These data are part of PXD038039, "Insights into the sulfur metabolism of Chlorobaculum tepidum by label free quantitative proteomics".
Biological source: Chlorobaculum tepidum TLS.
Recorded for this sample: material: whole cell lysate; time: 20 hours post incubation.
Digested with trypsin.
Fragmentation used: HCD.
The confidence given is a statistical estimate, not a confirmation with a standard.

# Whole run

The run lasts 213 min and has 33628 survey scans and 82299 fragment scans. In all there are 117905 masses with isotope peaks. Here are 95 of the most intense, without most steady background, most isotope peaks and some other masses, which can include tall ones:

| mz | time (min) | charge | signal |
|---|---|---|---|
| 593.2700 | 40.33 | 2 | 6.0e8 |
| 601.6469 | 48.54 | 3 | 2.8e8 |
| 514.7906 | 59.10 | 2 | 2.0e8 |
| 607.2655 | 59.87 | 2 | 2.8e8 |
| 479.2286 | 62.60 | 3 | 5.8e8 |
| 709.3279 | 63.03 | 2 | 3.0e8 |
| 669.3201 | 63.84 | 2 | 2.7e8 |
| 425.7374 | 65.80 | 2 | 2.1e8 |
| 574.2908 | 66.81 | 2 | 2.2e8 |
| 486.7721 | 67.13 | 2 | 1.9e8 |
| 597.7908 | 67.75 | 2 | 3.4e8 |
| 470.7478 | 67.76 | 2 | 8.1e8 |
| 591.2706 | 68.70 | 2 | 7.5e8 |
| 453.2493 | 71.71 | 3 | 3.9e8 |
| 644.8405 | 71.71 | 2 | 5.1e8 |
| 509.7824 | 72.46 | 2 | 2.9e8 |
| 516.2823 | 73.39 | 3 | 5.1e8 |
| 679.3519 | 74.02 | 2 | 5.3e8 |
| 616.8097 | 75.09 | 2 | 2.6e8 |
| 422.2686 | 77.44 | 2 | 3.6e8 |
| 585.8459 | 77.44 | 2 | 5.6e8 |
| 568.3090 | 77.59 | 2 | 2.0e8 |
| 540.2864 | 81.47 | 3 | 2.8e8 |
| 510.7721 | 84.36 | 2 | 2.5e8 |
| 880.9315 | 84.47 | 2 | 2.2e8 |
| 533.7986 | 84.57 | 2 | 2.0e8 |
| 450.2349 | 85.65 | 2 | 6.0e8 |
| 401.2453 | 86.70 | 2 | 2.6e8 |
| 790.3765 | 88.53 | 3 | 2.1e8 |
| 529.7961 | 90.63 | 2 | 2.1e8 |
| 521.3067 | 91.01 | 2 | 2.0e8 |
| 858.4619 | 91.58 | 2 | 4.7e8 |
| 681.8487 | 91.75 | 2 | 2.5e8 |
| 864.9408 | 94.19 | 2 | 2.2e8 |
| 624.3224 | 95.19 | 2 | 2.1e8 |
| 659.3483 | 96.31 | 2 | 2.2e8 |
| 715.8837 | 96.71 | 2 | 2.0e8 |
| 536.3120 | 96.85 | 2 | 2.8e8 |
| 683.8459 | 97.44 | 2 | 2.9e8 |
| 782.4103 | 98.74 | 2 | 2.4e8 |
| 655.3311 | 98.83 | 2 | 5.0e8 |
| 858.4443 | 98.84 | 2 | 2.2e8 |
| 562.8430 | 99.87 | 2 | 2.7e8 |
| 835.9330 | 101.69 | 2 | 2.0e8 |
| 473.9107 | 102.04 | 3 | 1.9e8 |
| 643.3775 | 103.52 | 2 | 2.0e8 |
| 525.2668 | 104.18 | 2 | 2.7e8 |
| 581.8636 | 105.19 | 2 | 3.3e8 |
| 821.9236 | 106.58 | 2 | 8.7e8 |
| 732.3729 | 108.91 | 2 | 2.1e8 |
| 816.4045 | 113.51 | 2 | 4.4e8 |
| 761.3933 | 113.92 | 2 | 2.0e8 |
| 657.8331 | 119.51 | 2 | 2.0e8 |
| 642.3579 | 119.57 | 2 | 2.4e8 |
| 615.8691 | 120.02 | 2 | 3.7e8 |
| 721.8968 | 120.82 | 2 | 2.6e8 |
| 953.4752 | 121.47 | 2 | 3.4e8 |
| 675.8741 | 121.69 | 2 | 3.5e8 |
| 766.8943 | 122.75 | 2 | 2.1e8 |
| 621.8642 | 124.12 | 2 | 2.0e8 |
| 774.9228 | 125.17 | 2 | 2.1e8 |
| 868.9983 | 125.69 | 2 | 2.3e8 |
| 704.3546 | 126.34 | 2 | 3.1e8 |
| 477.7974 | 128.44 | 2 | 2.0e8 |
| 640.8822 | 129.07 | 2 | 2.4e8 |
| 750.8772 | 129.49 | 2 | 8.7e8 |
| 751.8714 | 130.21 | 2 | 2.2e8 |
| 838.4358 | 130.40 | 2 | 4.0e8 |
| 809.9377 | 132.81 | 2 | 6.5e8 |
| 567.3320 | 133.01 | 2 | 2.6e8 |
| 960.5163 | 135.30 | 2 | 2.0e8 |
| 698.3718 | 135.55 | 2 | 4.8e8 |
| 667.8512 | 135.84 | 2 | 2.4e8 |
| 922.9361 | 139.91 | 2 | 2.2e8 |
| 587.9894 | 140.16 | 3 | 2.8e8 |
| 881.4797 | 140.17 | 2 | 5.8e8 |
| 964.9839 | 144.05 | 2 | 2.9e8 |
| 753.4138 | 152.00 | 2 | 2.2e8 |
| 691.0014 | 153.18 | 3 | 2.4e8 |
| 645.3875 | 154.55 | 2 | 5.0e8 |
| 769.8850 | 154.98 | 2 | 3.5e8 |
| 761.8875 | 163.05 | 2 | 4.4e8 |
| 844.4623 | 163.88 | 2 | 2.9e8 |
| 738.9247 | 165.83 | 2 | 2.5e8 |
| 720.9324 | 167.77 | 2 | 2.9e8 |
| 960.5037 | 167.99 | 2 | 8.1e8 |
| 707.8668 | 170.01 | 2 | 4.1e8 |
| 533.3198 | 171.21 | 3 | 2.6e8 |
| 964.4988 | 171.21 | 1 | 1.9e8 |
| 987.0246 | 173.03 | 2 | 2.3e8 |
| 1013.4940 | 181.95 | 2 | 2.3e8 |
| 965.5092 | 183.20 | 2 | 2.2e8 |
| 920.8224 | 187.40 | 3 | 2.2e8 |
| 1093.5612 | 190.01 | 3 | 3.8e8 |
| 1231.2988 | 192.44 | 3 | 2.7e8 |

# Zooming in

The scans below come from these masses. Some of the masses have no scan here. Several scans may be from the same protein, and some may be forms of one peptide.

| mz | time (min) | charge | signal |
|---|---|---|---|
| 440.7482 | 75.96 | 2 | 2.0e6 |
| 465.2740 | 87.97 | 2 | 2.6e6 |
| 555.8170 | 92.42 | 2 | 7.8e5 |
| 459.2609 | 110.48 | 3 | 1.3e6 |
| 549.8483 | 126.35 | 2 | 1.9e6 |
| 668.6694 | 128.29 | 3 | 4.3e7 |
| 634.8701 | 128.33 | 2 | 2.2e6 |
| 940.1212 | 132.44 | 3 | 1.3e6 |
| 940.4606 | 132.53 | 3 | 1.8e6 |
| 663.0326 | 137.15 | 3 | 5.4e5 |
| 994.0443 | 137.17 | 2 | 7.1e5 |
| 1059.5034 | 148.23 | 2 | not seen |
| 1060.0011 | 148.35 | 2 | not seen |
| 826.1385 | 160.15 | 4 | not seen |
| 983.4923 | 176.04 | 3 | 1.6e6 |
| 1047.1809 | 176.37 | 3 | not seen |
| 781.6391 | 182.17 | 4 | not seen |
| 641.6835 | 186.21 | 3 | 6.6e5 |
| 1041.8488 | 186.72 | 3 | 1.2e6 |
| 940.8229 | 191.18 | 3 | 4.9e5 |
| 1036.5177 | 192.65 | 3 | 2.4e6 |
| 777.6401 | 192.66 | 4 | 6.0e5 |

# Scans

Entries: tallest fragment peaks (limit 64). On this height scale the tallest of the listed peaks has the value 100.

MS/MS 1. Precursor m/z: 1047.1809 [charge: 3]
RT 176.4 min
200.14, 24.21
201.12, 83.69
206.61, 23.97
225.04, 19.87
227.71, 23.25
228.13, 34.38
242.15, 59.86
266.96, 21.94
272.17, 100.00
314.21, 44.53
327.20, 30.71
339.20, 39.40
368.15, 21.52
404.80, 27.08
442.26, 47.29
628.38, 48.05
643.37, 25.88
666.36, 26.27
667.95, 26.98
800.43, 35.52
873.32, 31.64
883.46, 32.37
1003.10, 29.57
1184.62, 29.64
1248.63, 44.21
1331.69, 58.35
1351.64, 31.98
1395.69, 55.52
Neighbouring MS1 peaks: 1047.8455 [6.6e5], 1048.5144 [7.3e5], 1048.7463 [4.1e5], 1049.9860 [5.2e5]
Assignments: {"y(2) +PR": 272.17, "y(5) +KVE": 628.38, "y(7) +GD": 800.43, "y(11)": 1248.63, "y(12) +F": 1395.69, "b(2) +SL": 201.12, "b(3) +L": 314.21, "b(4) +Q": 442.26, "y(8)-CH4SO": 883.46, "y(12)-CH4SO": 1331.69, "internal-QV-CO": 200.14, "internal-QV": 228.13, "internal-LQ": 242.15}
Top candidate: SLLQVTVENAM[Oxidation]EADQVFSTLM[Oxidation]GDKVEPR (probable)

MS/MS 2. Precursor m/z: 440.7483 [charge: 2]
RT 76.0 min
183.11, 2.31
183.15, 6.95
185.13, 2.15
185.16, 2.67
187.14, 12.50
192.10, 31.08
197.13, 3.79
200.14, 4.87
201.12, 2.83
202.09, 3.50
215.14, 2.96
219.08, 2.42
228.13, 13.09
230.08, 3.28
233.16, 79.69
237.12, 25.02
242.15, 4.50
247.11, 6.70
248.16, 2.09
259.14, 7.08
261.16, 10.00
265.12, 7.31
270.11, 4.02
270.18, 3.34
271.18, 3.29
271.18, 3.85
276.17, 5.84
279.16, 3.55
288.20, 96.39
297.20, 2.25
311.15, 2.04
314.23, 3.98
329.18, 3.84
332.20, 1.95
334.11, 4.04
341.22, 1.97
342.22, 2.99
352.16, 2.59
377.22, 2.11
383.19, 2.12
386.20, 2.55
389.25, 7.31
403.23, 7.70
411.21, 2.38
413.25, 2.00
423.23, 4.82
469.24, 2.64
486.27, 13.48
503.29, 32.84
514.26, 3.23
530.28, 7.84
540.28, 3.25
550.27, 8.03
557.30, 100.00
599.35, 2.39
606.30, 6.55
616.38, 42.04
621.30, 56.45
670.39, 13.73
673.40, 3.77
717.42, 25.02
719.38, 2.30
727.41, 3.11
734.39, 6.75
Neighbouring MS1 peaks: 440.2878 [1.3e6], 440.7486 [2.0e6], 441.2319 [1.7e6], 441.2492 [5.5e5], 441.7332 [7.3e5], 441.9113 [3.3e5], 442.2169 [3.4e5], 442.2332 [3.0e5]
Assignments: {"y(2) +TR": 276.17, "y(3) +I": 389.25, "y(4) +N": 503.29, "y(5) +I": 616.38, "y(6) +T": 717.42, "b(2) +YT": 265.12, "y(2)-NH3": 259.14, "y(4)-NH3": 486.27, "y(5)-NH3": 599.35, "b(2)-H2O": 247.11, "a(2)": 237.12, "internal-TIN": 329.18, "internal-INI": 341.22}
Top candidate: YTINITR (confident)
Further peaks fit a co-eluting peptide: FIAM[Oxidation]DIR [z=2] - b(2) 261.16, y(2) 288.20, b(3) 332.20, y(3) 403.23, y(4) 550.27, y(5) 621.30, y(6) 734.39

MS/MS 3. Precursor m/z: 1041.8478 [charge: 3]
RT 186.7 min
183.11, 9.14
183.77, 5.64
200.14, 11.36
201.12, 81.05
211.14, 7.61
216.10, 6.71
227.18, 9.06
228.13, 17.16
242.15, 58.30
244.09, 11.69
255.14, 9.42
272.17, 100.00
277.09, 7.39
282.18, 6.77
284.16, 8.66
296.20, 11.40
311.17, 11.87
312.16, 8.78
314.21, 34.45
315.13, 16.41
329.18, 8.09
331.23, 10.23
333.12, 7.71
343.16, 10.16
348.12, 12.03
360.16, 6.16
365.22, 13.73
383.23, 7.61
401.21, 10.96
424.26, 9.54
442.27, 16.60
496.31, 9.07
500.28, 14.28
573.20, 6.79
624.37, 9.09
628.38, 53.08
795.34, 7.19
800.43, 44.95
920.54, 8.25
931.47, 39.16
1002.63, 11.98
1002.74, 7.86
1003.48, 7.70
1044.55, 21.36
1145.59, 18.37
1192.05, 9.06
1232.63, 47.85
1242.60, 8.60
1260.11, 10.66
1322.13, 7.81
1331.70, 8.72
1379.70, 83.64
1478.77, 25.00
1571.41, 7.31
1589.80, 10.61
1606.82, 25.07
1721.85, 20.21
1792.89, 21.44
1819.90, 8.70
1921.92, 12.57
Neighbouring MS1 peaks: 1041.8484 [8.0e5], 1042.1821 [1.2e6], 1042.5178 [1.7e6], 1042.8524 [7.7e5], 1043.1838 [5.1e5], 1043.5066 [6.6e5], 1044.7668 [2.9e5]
Relative to scan 1, the neutral mass is about 16.00 Da lighter. Recurring here: that scan's b(2), b(3), b(4), y(2), y(5) and y(7). Shifted by that mass: that scan's y(11) to 1232.63, y(12) to 1379.70.
Assignments: {"y(2) +PR": 272.17, "y(3) +E": 401.21, "y(4) +V": 500.28, "y(5) +K": 628.38, "y(7) +GD": 800.43, "y(8) +M": 931.47, "y(9) +L": 1044.55, "y(10) +T": 1145.59, "y(11) +S": 1232.63, "y(12) +F": 1379.70, "y(13) +V": 1478.77, "y(14) +Q": 1606.82, "y(15) +D": 1721.85, "y(16) +A": 1792.89, "y(17) +E": 1921.92, "y(21)++": 1192.05, "b(2) +SL": 201.12, "b(3) +L": 314.21, "b(4) +Q": 442.27, "y(2)-NH3": 255.14, "y(14)-NH3": 1589.80, "b(2)-H2O": 183.11, "b(3)-H2O": 296.20, "b(4)-H2O": 424.26, "b(6)-H2O": 624.37, "internal-QV-CO": 200.14, "internal-EN-CO": 216.10, "internal-LL": 227.18, "internal-QV": 228.13, "internal-LQ": 242.15, "internal-EN": 244.09, "internal-M[Oxidation]E": 277.09, "internal-QVT-H2O": 311.17, "internal-ENA": 315.13, "internal-QVT": 329.18, "internal-NAM[Oxidation]": 333.12, "internal-VEN": 343.16, "internal-AM[Oxidation]E": 348.12}
Top candidate: SLLQVTVENAM[Oxidation]EADQVFSTLMGDKVEPR (confident)

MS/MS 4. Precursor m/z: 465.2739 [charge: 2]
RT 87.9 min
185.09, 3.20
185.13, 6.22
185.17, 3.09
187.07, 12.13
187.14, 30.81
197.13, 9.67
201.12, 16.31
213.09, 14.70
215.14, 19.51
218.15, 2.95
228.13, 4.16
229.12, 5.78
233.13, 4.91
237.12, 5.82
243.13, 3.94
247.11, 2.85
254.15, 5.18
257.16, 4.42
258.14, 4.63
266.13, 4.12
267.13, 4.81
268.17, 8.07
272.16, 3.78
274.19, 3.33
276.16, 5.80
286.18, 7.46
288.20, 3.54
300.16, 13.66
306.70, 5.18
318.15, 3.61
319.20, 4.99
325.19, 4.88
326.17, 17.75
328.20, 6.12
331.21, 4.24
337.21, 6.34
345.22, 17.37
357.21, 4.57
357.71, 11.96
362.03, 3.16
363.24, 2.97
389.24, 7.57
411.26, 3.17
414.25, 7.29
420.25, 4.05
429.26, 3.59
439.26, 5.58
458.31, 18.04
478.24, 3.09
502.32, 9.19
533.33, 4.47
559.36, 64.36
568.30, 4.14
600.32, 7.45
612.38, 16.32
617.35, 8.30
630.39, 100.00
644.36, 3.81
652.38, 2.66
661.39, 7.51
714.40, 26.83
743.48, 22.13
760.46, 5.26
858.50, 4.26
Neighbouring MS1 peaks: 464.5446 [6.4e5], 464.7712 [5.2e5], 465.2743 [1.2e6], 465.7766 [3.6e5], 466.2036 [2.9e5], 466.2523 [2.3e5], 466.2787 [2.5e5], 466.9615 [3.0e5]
Assignments: {"y(2) +VR": 274.19, "y(3) +A": 345.22, "y(4) +L": 458.31, "y(5) +T": 559.36, "y(6) +A": 630.39, "y(7) +I": 743.48, "y(8) +D": 858.50, "b(2) +AD": 187.07, "b(3) +I": 300.16, "y(2)-NH3": 257.16, "y(3)-NH3": 328.20, "y(6)-H2O": 612.38, "y(6)-H2O++": 306.70, "y(7)-H2O++": 363.24, "a(3)": 272.16, "internal-IA": 185.13, "internal-DI-CO": 201.12, "internal-DI": 229.12, "internal-IAT-H2O": 268.17, "internal-IAT": 286.18, "internal-ATLA": 357.21}
Top candidate: ADIATLAVR (confident)
Further peaks fit a co-eluting peptide: ITPDILEK [z=2] - b(2) 215.14, y(2) 276.16, y(3) 389.24, y(4) 502.32, y(5) 617.35, y(6) 714.40

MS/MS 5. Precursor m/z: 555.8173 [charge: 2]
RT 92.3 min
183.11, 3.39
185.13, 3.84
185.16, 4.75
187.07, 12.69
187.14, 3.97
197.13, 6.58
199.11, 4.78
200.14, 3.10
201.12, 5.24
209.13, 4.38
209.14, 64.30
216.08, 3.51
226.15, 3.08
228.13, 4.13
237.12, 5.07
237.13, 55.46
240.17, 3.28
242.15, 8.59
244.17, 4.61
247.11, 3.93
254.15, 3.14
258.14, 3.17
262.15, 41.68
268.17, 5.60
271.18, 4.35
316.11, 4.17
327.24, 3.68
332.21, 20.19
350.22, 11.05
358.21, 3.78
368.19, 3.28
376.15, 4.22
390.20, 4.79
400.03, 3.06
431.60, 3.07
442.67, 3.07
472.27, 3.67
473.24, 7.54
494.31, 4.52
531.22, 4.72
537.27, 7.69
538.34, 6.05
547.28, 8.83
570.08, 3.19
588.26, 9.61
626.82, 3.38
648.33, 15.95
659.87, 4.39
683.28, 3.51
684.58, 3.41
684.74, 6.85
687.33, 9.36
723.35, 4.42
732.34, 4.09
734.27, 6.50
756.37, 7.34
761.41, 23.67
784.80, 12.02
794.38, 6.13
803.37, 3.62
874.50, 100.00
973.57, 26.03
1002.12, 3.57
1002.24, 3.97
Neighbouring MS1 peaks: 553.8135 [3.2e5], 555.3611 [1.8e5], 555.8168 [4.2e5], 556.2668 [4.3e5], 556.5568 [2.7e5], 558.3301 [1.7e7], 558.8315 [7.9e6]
Assignments: {"y(2) +SR": 262.15, "y(5) +GID": 547.28, "y(6) +T": 648.33, "y(7) +L": 761.41, "y(8) +L": 874.50, "y(9) +V": 973.57, "b(2) +HV": 237.13, "b(3) +L": 350.22, "y(4)-NH3": 473.24, "b(3)-H2O": 332.21, "a(2)": 209.14}
Top candidate: HVLLTGIDSR (confident)

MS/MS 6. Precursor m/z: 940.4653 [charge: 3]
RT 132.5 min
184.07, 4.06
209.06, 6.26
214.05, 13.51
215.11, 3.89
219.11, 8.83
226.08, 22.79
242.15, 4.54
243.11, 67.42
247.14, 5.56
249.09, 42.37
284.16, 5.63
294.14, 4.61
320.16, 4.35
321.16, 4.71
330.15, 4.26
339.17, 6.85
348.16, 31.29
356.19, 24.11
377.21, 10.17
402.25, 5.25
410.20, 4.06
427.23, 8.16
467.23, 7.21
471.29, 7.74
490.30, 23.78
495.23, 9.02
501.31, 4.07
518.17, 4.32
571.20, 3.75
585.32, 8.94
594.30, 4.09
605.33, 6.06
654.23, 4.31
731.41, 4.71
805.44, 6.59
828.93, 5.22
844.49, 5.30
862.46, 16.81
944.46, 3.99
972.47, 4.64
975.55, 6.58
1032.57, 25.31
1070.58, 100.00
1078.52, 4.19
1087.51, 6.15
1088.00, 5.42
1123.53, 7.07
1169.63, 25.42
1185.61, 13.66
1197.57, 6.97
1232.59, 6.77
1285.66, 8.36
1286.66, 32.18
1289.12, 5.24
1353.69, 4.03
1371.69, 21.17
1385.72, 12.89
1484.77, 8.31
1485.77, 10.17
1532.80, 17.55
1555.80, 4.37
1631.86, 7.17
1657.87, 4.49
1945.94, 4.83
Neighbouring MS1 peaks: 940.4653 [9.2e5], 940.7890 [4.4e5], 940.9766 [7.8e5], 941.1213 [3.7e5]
Assignments: {"y(3) +TTR": 377.21, "y(4) +I": 490.30, "y(5) +D": 605.33, "y(7) +SI": 805.44, "y(8) +G": 862.46, "y(9) +I": 975.55, "y(10) +G": 1032.57, "y(11) +H": 1169.63, "y(11)++": 585.32, "y(13) +SD": 1371.69, "y(14) +L": 1484.77, "y(15) +A": 1555.80, "y(16)++ +T": 828.93, "y(19)++ +GDD": 972.47, "y(21)++ +TE": 1087.51, "b(2) +NQ": 243.11, "b(3) +I": 356.19, "b(4) +A": 427.23, "y(13)-H2O": 1353.69, "b(2)-NH3": 226.08, "b(3)-NH3": 339.17, "b(4)-NH3": 410.20, "a(2)": 215.11, "internal-AF": 219.11, "internal-QI": 242.15, "y(14) isotope": 1485.77}
Top candidate: NQIAFATEGDDTALSDHGIGSIDITTR selected as M+1 (probable)

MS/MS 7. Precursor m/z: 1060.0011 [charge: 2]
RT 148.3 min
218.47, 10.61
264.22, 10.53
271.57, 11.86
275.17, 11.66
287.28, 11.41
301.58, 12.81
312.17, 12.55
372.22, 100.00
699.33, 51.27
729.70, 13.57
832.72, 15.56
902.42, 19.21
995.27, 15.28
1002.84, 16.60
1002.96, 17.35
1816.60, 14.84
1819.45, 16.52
Assignments: {"y(3) +GAK": 275.17, "y(4) +P": 372.22, "y(7) +PDD": 699.33, "y(18)++": 1002.96}
Top candidate: LSQWFDGQWASLPDDPGAK selected as M+1 (possible)

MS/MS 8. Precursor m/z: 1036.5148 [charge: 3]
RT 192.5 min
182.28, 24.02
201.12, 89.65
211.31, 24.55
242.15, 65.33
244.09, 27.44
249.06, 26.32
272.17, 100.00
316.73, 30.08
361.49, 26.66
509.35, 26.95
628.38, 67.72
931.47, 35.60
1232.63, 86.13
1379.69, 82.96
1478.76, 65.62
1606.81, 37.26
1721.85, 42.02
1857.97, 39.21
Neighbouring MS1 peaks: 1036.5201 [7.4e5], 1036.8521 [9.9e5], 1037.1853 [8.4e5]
Compared with scan 3, this peptide measures about 16.00 Da lighter. Recurring here: that scan's y(2), y(5), y(8), y(11), y(12), y(13), y(14) and y(15).
Assignments: {"y(2) +PR": 272.17, "y(5) +KVE": 628.38, "y(8) +MGD": 931.47, "y(11) +STL": 1232.63, "y(12) +F": 1379.69, "y(13) +V": 1478.76, "y(14) +Q": 1606.81, "y(15) +D": 1721.85, "b(2) +SL": 201.12, "internal-LQ": 242.15, "internal-EN": 244.09}
Top candidate: SLLQVTVENAMEADQVFSTLMGDKVEPR (probable)

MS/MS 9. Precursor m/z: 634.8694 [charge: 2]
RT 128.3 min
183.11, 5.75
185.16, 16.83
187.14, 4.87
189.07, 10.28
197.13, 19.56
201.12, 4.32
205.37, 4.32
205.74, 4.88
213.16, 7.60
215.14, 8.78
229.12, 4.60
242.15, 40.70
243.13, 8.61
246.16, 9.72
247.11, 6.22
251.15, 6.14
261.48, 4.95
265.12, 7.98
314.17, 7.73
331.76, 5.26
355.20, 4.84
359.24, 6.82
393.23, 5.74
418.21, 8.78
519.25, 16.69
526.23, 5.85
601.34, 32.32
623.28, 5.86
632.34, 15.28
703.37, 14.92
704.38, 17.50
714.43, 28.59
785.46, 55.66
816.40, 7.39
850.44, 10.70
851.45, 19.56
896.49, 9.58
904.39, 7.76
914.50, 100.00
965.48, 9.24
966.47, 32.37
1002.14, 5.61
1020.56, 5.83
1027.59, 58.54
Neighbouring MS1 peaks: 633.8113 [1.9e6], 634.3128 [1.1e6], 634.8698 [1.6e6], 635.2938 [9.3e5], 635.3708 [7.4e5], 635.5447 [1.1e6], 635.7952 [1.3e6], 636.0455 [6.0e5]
Assignments: {"y(2) +AR": 246.16, "y(3) +I": 359.24, "y(5) +NQ": 601.34, "y(6) +L": 714.43, "y(7) +A": 785.46, "y(8) +E": 914.50, "y(9) +I": 1027.59, "b(3) +AAV": 242.15, "y(8)-H2O": 896.49, "internal-VI-CO": 185.16, "internal-VI": 213.16, "internal-IE-CO": 215.14, "internal-IE": 243.13, "internal-IEA": 314.17}
Top candidate: AAVIEALNQIAR (confident)
Further peaks fit a co-eluting peptide: GMIDFAITGADR [z=2] - b(2) 189.07, y(4) 418.21, y(5) 519.25, y(6) 632.34, y(7) 703.37, y(8) 850.44

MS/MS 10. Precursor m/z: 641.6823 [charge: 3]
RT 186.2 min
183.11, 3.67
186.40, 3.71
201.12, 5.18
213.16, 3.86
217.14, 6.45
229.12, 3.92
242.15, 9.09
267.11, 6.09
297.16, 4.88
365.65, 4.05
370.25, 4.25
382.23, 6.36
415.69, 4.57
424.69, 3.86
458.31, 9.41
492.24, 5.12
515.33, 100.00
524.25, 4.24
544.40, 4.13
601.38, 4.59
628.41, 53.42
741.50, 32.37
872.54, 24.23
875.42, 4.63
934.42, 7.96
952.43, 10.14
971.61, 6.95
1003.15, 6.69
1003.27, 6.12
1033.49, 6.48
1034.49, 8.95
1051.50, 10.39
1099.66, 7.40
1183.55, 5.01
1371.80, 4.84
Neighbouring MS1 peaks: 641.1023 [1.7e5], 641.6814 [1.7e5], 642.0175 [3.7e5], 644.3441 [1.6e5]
Assignments: {"y(4)": 458.31, "y(5) +G": 515.33, "y(6) +L": 628.41, "y(7) +L": 741.50, "y(8) +M": 872.54, "y(9) +V": 971.61, "y(11) +GA": 1099.66, "b(10)": 952.43, "b(11) +V": 1051.50, "y(3)-NH3": 370.25, "b(10)-H2O": 934.42, "b(11)-H2O": 1033.49, "internal-TV-H2O": 183.11, "internal-TV": 201.12, "internal-LV": 213.16, "internal-LGA": 242.15}
Top candidate: SASNTVTYGAVMLLGALVR (probable)

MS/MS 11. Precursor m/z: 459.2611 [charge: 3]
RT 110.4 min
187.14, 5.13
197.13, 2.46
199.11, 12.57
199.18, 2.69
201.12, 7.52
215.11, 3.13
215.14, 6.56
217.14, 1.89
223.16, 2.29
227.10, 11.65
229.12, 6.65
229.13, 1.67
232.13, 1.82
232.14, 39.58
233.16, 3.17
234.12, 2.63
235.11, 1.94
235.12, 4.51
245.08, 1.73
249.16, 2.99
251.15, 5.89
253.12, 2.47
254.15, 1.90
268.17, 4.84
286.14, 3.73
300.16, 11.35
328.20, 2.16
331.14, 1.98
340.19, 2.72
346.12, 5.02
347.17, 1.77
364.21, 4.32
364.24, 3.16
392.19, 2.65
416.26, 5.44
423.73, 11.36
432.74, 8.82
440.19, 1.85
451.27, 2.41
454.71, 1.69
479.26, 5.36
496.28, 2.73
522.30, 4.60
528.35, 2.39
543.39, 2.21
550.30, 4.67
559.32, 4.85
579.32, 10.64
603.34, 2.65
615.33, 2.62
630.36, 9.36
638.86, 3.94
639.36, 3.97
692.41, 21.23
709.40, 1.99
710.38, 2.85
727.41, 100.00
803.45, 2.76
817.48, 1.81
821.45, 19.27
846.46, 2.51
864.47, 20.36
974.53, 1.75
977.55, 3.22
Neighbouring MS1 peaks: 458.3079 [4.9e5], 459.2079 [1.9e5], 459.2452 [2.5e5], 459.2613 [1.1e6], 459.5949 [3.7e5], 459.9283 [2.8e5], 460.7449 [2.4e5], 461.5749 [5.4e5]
Assignments: {"y(2) +GR": 232.14, "y(3) +D": 347.17, "y(5) +VL": 559.32, "y(6) +A": 630.36, "y(7) +P": 727.41, "y(7)++": 364.21, "y(8) +H": 864.47, "y(8)++": 432.74, "y(9) +I": 977.55, "y(11)++ +DL": 603.34, "y(12)++ +A": 638.86, "b(3) +VAD": 286.14, "y(2)-NH3": 215.11, "y(7)-H2O": 709.40, "y(7)-NH3": 710.38, "y(8)-H2O": 846.46, "y(8)-H2O++": 423.73, "internal-DL-CO": 201.12, "internal-IH-CO": 223.16, "internal-DL": 229.12, "internal-HP": 235.12, "internal-IH": 251.15, "internal-PAV": 268.17, "internal-ADL": 300.16, "internal-LIH": 364.24, "internal-DLIH": 479.26, "internal-PAVLD": 496.28, "y(12)++ isotope": 639.36}
Top candidate: VADLIHPAVLDGR (confident)

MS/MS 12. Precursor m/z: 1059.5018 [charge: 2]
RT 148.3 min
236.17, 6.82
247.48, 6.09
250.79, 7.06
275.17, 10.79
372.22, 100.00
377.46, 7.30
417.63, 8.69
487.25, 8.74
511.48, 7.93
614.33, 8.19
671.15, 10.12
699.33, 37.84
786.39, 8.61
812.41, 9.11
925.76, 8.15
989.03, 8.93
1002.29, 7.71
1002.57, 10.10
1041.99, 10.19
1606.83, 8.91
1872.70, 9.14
Assignments: {"y(3) +GAK": 275.17, "y(4) +P": 372.22, "y(5) +D": 487.25, "y(7) +PD": 699.33, "y(8) +L": 812.41}
Top candidate: LSQWFDGQWASLPDDPGAK (probable)

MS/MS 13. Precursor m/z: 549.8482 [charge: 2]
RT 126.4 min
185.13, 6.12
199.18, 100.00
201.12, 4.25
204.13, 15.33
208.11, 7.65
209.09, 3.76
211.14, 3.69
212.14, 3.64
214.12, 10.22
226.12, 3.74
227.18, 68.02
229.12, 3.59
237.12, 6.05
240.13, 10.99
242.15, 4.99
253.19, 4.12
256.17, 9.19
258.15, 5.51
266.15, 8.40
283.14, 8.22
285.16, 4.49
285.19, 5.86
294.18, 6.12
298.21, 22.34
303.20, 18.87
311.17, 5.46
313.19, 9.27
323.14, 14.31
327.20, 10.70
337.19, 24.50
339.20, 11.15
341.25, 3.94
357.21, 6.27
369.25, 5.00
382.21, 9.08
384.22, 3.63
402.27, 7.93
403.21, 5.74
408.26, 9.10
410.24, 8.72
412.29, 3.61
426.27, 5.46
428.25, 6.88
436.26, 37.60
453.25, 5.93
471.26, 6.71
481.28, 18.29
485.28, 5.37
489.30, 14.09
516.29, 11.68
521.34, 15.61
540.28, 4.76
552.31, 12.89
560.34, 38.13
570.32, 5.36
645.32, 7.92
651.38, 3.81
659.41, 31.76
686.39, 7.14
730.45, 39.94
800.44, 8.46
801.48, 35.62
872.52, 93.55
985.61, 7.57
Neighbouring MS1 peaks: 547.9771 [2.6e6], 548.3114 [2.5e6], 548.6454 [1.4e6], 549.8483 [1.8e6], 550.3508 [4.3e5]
Assignments: {"y(2) +GK": 204.13, "y(3) +V": 303.20, "y(4) +V": 402.27, "y(5) +S": 489.30, "y(6) +A": 560.34, "y(7) +V": 659.41, "y(8) +A": 730.45, "y(9) +A": 801.48, "y(10) +A": 872.52, "y(11) +L": 985.61, "b(2) +LL": 227.18, "b(3) +A": 298.21, "b(4) +A": 369.25, "y(3)-H2O": 285.19, "y(8)-NH3++": 357.21, "y(10)-NH3++": 428.25, "b(6)-H2O": 521.34, "a(2)": 199.18, "a(4)": 341.25, "internal-LA": 185.13, "internal-AAA": 214.12, "internal-VAS-H2O": 240.13, "internal-AAV": 242.15, "internal-LAA": 256.17, "internal-VAS": 258.15, "internal-AAAV": 313.19, "internal-LAAA": 327.20}
Top candidate: LLAAAVASVVGK (confident)

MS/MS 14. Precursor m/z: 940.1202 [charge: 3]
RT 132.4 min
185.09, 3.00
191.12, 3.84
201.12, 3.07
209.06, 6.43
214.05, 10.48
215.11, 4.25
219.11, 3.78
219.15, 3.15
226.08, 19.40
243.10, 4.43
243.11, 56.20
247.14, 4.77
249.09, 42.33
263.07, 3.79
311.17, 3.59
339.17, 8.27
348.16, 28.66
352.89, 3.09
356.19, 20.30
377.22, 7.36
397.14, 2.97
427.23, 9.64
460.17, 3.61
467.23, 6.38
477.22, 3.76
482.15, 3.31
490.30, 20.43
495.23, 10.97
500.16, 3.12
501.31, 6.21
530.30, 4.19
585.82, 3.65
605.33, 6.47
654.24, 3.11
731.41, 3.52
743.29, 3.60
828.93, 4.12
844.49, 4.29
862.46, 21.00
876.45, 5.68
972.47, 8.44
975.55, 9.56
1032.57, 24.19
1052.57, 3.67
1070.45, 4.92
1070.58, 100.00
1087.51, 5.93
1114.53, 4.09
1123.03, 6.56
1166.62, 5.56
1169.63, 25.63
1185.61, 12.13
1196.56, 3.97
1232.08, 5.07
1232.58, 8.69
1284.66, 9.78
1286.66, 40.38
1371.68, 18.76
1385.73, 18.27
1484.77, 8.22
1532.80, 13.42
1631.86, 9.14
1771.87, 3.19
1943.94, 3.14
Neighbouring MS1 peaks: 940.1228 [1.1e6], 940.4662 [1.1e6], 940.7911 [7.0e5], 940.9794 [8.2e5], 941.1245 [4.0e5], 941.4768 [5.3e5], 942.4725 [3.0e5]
Assignments: {"y(3) +TTR": 377.22, "y(4) +I": 490.30, "y(5) +D": 605.33, "y(8) +GSI": 862.46, "y(9) +I": 975.55, "y(10) +G": 1032.57, "y(11) +H": 1169.63, "y(12) +D": 1284.66, "y(13) +S": 1371.68, "y(14) +L": 1484.77, "y(16)++ +TA": 828.93, "y(17) +D": 1771.87, "y(19) +GD": 1943.94, "y(19)++": 972.47, "y(21)++ +TE": 1087.51, "y(22)++ +A": 1123.03, "y(23)++ +F": 1196.56, "y(24)++ +A": 1232.08, "b(2) +NQ": 243.11, "b(3) +I": 356.19, "b(4) +A": 427.23, "y(22)-NH3++": 1114.53, "b(2)-NH3": 226.08, "b(3)-NH3": 339.17, "a(2)": 215.11, "internal-AF-CO": 191.12, "internal-LS": 201.12, "internal-AF": 219.11, "internal-SDHG": 397.14, "y(24)++ isotope": 1232.58}
Top candidate: NQIAFATEGDDTALSDHGIGSIDITTR (confident)
Further peaks fit a co-eluting peptide: TM[Oxidation]VFVTDPELTEVVQR [z=2] - b(2) 249.09, b(3) 348.16, b(4) 495.23, y(4) 501.31, y(6) 731.41, y(7) 844.49, y(9) 1070.58, y(10) 1185.61, y(11) 1286.66, y(12) 1385.73, y(13) 1532.80, y(14) 1631.86

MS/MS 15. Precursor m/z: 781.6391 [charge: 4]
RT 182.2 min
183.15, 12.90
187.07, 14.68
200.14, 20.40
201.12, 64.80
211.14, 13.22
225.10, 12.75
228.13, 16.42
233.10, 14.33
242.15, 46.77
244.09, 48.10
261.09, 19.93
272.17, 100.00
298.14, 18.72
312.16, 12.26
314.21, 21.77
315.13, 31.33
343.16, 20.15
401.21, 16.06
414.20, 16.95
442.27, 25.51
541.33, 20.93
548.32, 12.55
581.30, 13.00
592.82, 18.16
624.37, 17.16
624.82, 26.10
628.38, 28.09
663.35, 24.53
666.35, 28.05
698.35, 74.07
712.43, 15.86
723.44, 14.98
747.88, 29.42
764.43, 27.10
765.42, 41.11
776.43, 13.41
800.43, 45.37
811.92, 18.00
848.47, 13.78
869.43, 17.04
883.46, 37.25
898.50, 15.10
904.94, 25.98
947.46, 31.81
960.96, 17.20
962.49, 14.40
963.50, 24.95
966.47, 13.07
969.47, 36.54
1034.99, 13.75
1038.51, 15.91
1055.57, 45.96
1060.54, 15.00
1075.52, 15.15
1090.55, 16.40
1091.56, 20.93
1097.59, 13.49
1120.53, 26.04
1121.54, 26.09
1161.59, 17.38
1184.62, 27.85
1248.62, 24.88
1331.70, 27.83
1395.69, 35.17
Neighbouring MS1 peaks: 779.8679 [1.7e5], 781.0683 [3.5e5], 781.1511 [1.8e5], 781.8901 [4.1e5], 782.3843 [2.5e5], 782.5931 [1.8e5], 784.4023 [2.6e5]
The same neutral mass as scan 3, at another charge, but 4 min earlier. A modification may sit on another residue here, which would move the fragments between the two sites. Recurring here: scan 3's b(2), b(3), b(4), y(2), y(3), y(5) and y(7).
Assignments: {"y(2) +PR": 272.17, "y(3) +E": 401.21, "y(5) +KV": 628.38, "y(7) +GD": 800.43, "y(8) +M[Oxidation]": 947.46, "y(9) +L": 1060.54, "y(10) +T": 1161.59, "y(10)++": 581.30, "y(11) +S": 1248.62, "y(11)++": 624.82, "y(12) +F": 1395.69, "y(12)++": 698.35, "y(13)++ +V": 747.88, "y(14)++ +Q": 811.92, "y(15)++ +D": 869.43, "y(16)++ +A": 904.94, "y(17)++ +E": 969.47, "y(18)++ +M": 1034.99, "b(2) +SL": 201.12, "b(3) +L": 314.21, "b(4) +Q": 442.27, "b(5) +V": 541.33, "b(10)": 1055.57, "y(8)-CH4SO": 883.46, "y(10)-CH4SO": 1097.59, "y(11)-CH4SO": 1184.62, "y(11)-CH4SO++": 592.82, "y(12)-CH4SO": 1331.70, "y(12)-CH4SO++": 666.35, "b(6)-H2O": 624.37, "b(7)-H2O": 723.44, "internal-AD": 187.07, "internal-QV-CO": 200.14, "internal-QV": 228.13, "internal-ME-CO": 233.10, "internal-LQ": 242.15, "internal-EN": 244.09, "internal-ME": 261.09, "internal-ENA": 315.13, "internal-VEN": 343.16, "internal-VENA": 414.20}
Top candidate: SLLQVTVENAMEADQVFSTLM[Oxidation]GDKVEPR (confident)

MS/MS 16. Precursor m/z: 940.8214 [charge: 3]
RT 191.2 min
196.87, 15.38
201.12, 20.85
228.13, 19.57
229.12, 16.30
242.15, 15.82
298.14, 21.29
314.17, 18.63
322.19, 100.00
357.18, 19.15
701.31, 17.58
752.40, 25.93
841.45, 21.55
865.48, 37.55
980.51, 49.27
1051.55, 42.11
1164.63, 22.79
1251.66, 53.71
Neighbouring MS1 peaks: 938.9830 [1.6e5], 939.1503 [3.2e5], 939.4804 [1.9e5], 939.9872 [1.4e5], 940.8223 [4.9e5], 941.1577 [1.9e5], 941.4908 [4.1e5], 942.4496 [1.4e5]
Assignments: {"y(2) +FR": 322.19, "y(6)": 752.40, "y(7) +L": 865.48, "y(8) +D": 980.51, "y(9) +A": 1051.55, "y(10) +I": 1164.63, "y(11) +S": 1251.66, "b(2) +LQ": 242.15, "b(3) +D": 357.18, "internal-LS": 201.12, "internal-ID": 229.12}
Top candidate: LQDAVIDLEDLSTGVSIADLTLTDFR (probable)

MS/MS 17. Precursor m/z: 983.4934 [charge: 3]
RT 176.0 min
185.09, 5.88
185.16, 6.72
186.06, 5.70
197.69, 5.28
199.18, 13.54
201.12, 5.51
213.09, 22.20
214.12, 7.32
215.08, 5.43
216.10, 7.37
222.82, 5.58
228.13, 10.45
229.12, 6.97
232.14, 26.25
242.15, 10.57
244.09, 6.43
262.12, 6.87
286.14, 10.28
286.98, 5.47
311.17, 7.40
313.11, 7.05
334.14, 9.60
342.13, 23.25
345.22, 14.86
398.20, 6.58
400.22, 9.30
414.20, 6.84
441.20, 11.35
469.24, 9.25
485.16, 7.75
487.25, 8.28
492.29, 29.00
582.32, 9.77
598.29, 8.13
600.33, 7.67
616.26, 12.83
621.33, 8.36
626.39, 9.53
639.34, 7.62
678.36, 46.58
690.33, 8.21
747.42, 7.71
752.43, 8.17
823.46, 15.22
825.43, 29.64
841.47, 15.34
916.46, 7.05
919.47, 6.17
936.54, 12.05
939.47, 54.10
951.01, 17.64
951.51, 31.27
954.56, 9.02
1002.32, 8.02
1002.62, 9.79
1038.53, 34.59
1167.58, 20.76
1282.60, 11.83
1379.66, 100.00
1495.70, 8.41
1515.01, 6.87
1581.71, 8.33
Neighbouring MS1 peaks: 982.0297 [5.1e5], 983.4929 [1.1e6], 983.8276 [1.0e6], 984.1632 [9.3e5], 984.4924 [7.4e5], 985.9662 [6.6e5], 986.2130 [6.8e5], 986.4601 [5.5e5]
Assignments: {"y(2) +GR": 232.14, "y(3) +L": 345.22, "y(4) +F": 492.29, "y(5) +E": 621.33, "y(5)++": 311.17, "y(6) +G": 678.36, "y(7) +F": 825.43, "y(8) +N": 939.47, "y(9) +V": 1038.53, "y(10) +E": 1167.58, "y(11) +D": 1282.60, "y(12) +P": 1379.66, "y(12)++": 690.33, "y(14) +SD": 1581.71, "b(9)": 841.47, "b(10) +I": 954.56, "b(7)-H2O": 639.34, "b(8)-H2O": 752.43, "b(9)-H2O": 823.46, "b(10)-H2O": 936.54, "a(2)": 199.18, "internal-DP-CO": 185.09, "internal-EV-CO": 201.12, "internal-DP": 213.09, "internal-VN": 214.12, "internal-QS": 216.10, "internal-EV": 229.12, "internal-LQ": 242.15, "internal-DQ": 244.09, "internal-NF": 262.12, "internal-LGD": 286.14, "internal-FGE": 334.14, "internal-PDE": 342.13, "internal-LGDQ": 414.20, "internal-PDEV": 441.20}
Top candidate: LLQSGGTLAILGDQSDPDEVNFGEFLGR (confident)

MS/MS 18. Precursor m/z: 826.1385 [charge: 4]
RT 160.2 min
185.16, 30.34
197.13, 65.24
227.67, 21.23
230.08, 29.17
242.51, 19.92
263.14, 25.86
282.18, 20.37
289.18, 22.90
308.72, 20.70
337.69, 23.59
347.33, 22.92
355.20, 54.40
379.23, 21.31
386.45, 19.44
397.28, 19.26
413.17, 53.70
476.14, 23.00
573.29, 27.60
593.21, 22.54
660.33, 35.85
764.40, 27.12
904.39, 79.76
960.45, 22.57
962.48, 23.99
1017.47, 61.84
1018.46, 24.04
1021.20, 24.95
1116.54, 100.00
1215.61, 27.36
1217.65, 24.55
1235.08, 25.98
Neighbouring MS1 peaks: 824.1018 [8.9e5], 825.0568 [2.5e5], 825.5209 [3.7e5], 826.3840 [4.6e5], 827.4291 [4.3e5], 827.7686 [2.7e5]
Assignments: {"y(4)": 573.29, "y(5) +S": 660.33, "y(7) +DE": 904.39, "y(8) +I": 1017.47, "y(9) +V": 1116.54, "y(10) +V": 1215.61, "b(3) +DGG": 230.08}
Top candidate: DGGSSGDIDLAHVNWGNYDLVVIDESHNFR (possible)

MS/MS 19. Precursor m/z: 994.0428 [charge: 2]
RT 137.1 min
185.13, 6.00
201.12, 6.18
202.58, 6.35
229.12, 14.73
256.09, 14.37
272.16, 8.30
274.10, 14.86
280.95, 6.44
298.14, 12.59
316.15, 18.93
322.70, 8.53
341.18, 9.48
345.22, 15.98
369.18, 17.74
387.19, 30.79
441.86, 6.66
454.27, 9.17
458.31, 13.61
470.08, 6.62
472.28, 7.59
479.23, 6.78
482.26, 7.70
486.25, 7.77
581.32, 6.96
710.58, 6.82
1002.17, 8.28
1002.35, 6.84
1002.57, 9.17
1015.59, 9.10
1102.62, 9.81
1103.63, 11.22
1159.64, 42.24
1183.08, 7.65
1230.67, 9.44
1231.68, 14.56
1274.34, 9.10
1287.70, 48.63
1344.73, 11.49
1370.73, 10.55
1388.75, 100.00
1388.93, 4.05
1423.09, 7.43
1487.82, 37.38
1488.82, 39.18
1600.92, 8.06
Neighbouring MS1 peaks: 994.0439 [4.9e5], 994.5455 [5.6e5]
Assignments: {"y(3) +GLR": 345.22, "y(4) +L": 458.31, "y(9)": 1015.59, "y(10) +S": 1102.62, "y(11) +G": 1159.64, "y(12) +A": 1230.67, "y(13) +G": 1287.70, "y(14) +T": 1388.75, "y(15) +V": 1487.82, "y(16) +L": 1600.92, "b(2) +LD": 229.12, "b(3) +S": 316.15, "b(4) +A": 387.19, "b(3)-H2O": 298.14, "b(4)-H2O": 369.18, "b(5)-H2O": 482.26, "a(2)": 201.12, "internal-AL": 185.13, "internal-DSA-H2O": 256.09, "internal-SAL": 272.16, "internal-DSA": 274.10, "y(10) isotope": 1103.63, "y(15) isotope": 1488.82}
Top candidate: LDSALVTGAGSNQTTLLGLR (confident)

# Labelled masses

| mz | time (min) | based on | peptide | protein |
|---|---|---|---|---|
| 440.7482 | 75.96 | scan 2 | YTINITR | Acyltransferase, HtrB/MsbB family (Q8KFV9) |
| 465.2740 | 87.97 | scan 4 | ADIATLAVR | Acyltransferase, HtrB/MsbB family (Q8KFV9) |
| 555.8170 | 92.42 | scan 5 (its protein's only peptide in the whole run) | HVLLTGIDSR | DUF218 domain-containing protein (Q8KDA8) (rests on one peptide) |
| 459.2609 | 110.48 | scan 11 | VADLIHPAVLDGR | DNA-dependent ATPase, SNF2 family protein (Q8KDY8) |
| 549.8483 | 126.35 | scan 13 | LLAAAVASVVGK | DNA-dependent ATPase, SNF2 family protein (Q8KDY8) |
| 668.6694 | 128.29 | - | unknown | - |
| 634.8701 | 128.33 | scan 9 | AAVIEALNQIAR | DNA-dependent ATPase, SNF2 family protein (Q8KDY8) |
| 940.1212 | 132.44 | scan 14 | NQIAFATEGDDTALSDHGIGSIDITTR | DNA-dependent ATPase, SNF2 family protein (Q8KDY8) |
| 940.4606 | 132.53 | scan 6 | NQIAFATEGDDTALSDHGIGSIDITTR selected as M+1 | DNA-dependent ATPase, SNF2 family protein (Q8KDY8) |
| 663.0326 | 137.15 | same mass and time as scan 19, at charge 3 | LDSALVTGAGSNQTTLLGLR | DNA-dependent ATPase, SNF2 family protein (Q8KDY8) |
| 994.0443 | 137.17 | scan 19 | LDSALVTGAGSNQTTLLGLR | DNA-dependent ATPase, SNF2 family protein (Q8KDY8) |
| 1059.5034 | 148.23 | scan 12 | LSQWFDGQWASLPDDPGAK | DNA-dependent ATPase, SNF2 family protein (Q8KDY8) |
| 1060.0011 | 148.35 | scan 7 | LSQWFDGQWASLPDDPGAK selected as M+1 (uncertain) | DNA-dependent ATPase, SNF2 family protein (Q8KDY8), if the peptide is right |
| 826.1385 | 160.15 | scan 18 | DGGSSGDIDLAHVNWGNYDLVVIDESHNFR (uncertain) | DNA-dependent ATPase, SNF2 family protein (Q8KDY8), if the peptide is right |
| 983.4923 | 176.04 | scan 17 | LLQSGGTLAILGDQSDPDEVNFGEFLGR | Acyltransferase, HtrB/MsbB family (Q8KFV9) |
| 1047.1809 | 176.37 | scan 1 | SLLQVTVENAM[Oxidation]EADQVFSTLM[Oxidation]GDKVEPR | gyrB |
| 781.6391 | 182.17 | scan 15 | SLLQVTVENAMEADQVFSTLM[Oxidation]GDKVEPR | gyrB |
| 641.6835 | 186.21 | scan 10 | SASNTVTYGAVMLLGALVR | Acyltransferase, HtrB/MsbB family (Q8KFV9) |
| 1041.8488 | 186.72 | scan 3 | SLLQVTVENAM[Oxidation]EADQVFSTLMGDKVEPR | gyrB |
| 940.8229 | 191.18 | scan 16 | LQDAVIDLEDLSTGVSIADLTLTDFR | DNA-dependent ATPase, SNF2 family protein (Q8KDY8) |
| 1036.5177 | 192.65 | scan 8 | SLLQVTVENAMEADQVFSTLMGDKVEPR | gyrB |
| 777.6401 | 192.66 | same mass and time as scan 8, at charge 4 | SLLQVTVENAMEADQVFSTLMGDKVEPR | gyrB |

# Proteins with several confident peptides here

- Scans 2, 4, 10 and 17: 4 peptides of Acyltransferase, HtrB/MsbB family (CT0211, Q8KFV9). These scans cover residues 18-36, 198-225, 257-263 and 274-282 of its 310 residues.
- Scans 6, 9, 11, 12, 13, 14, 16 and 19: 7 peptides of DNA-dependent ATPase, SNF2 family protein (CT0906, Q8KDY8). These scans cover residues 12-24, 155-185, 395-421, 714-733, 870-895 and 1014-1025 of its 1067 residues. Scans 7 and 18 may belong here too.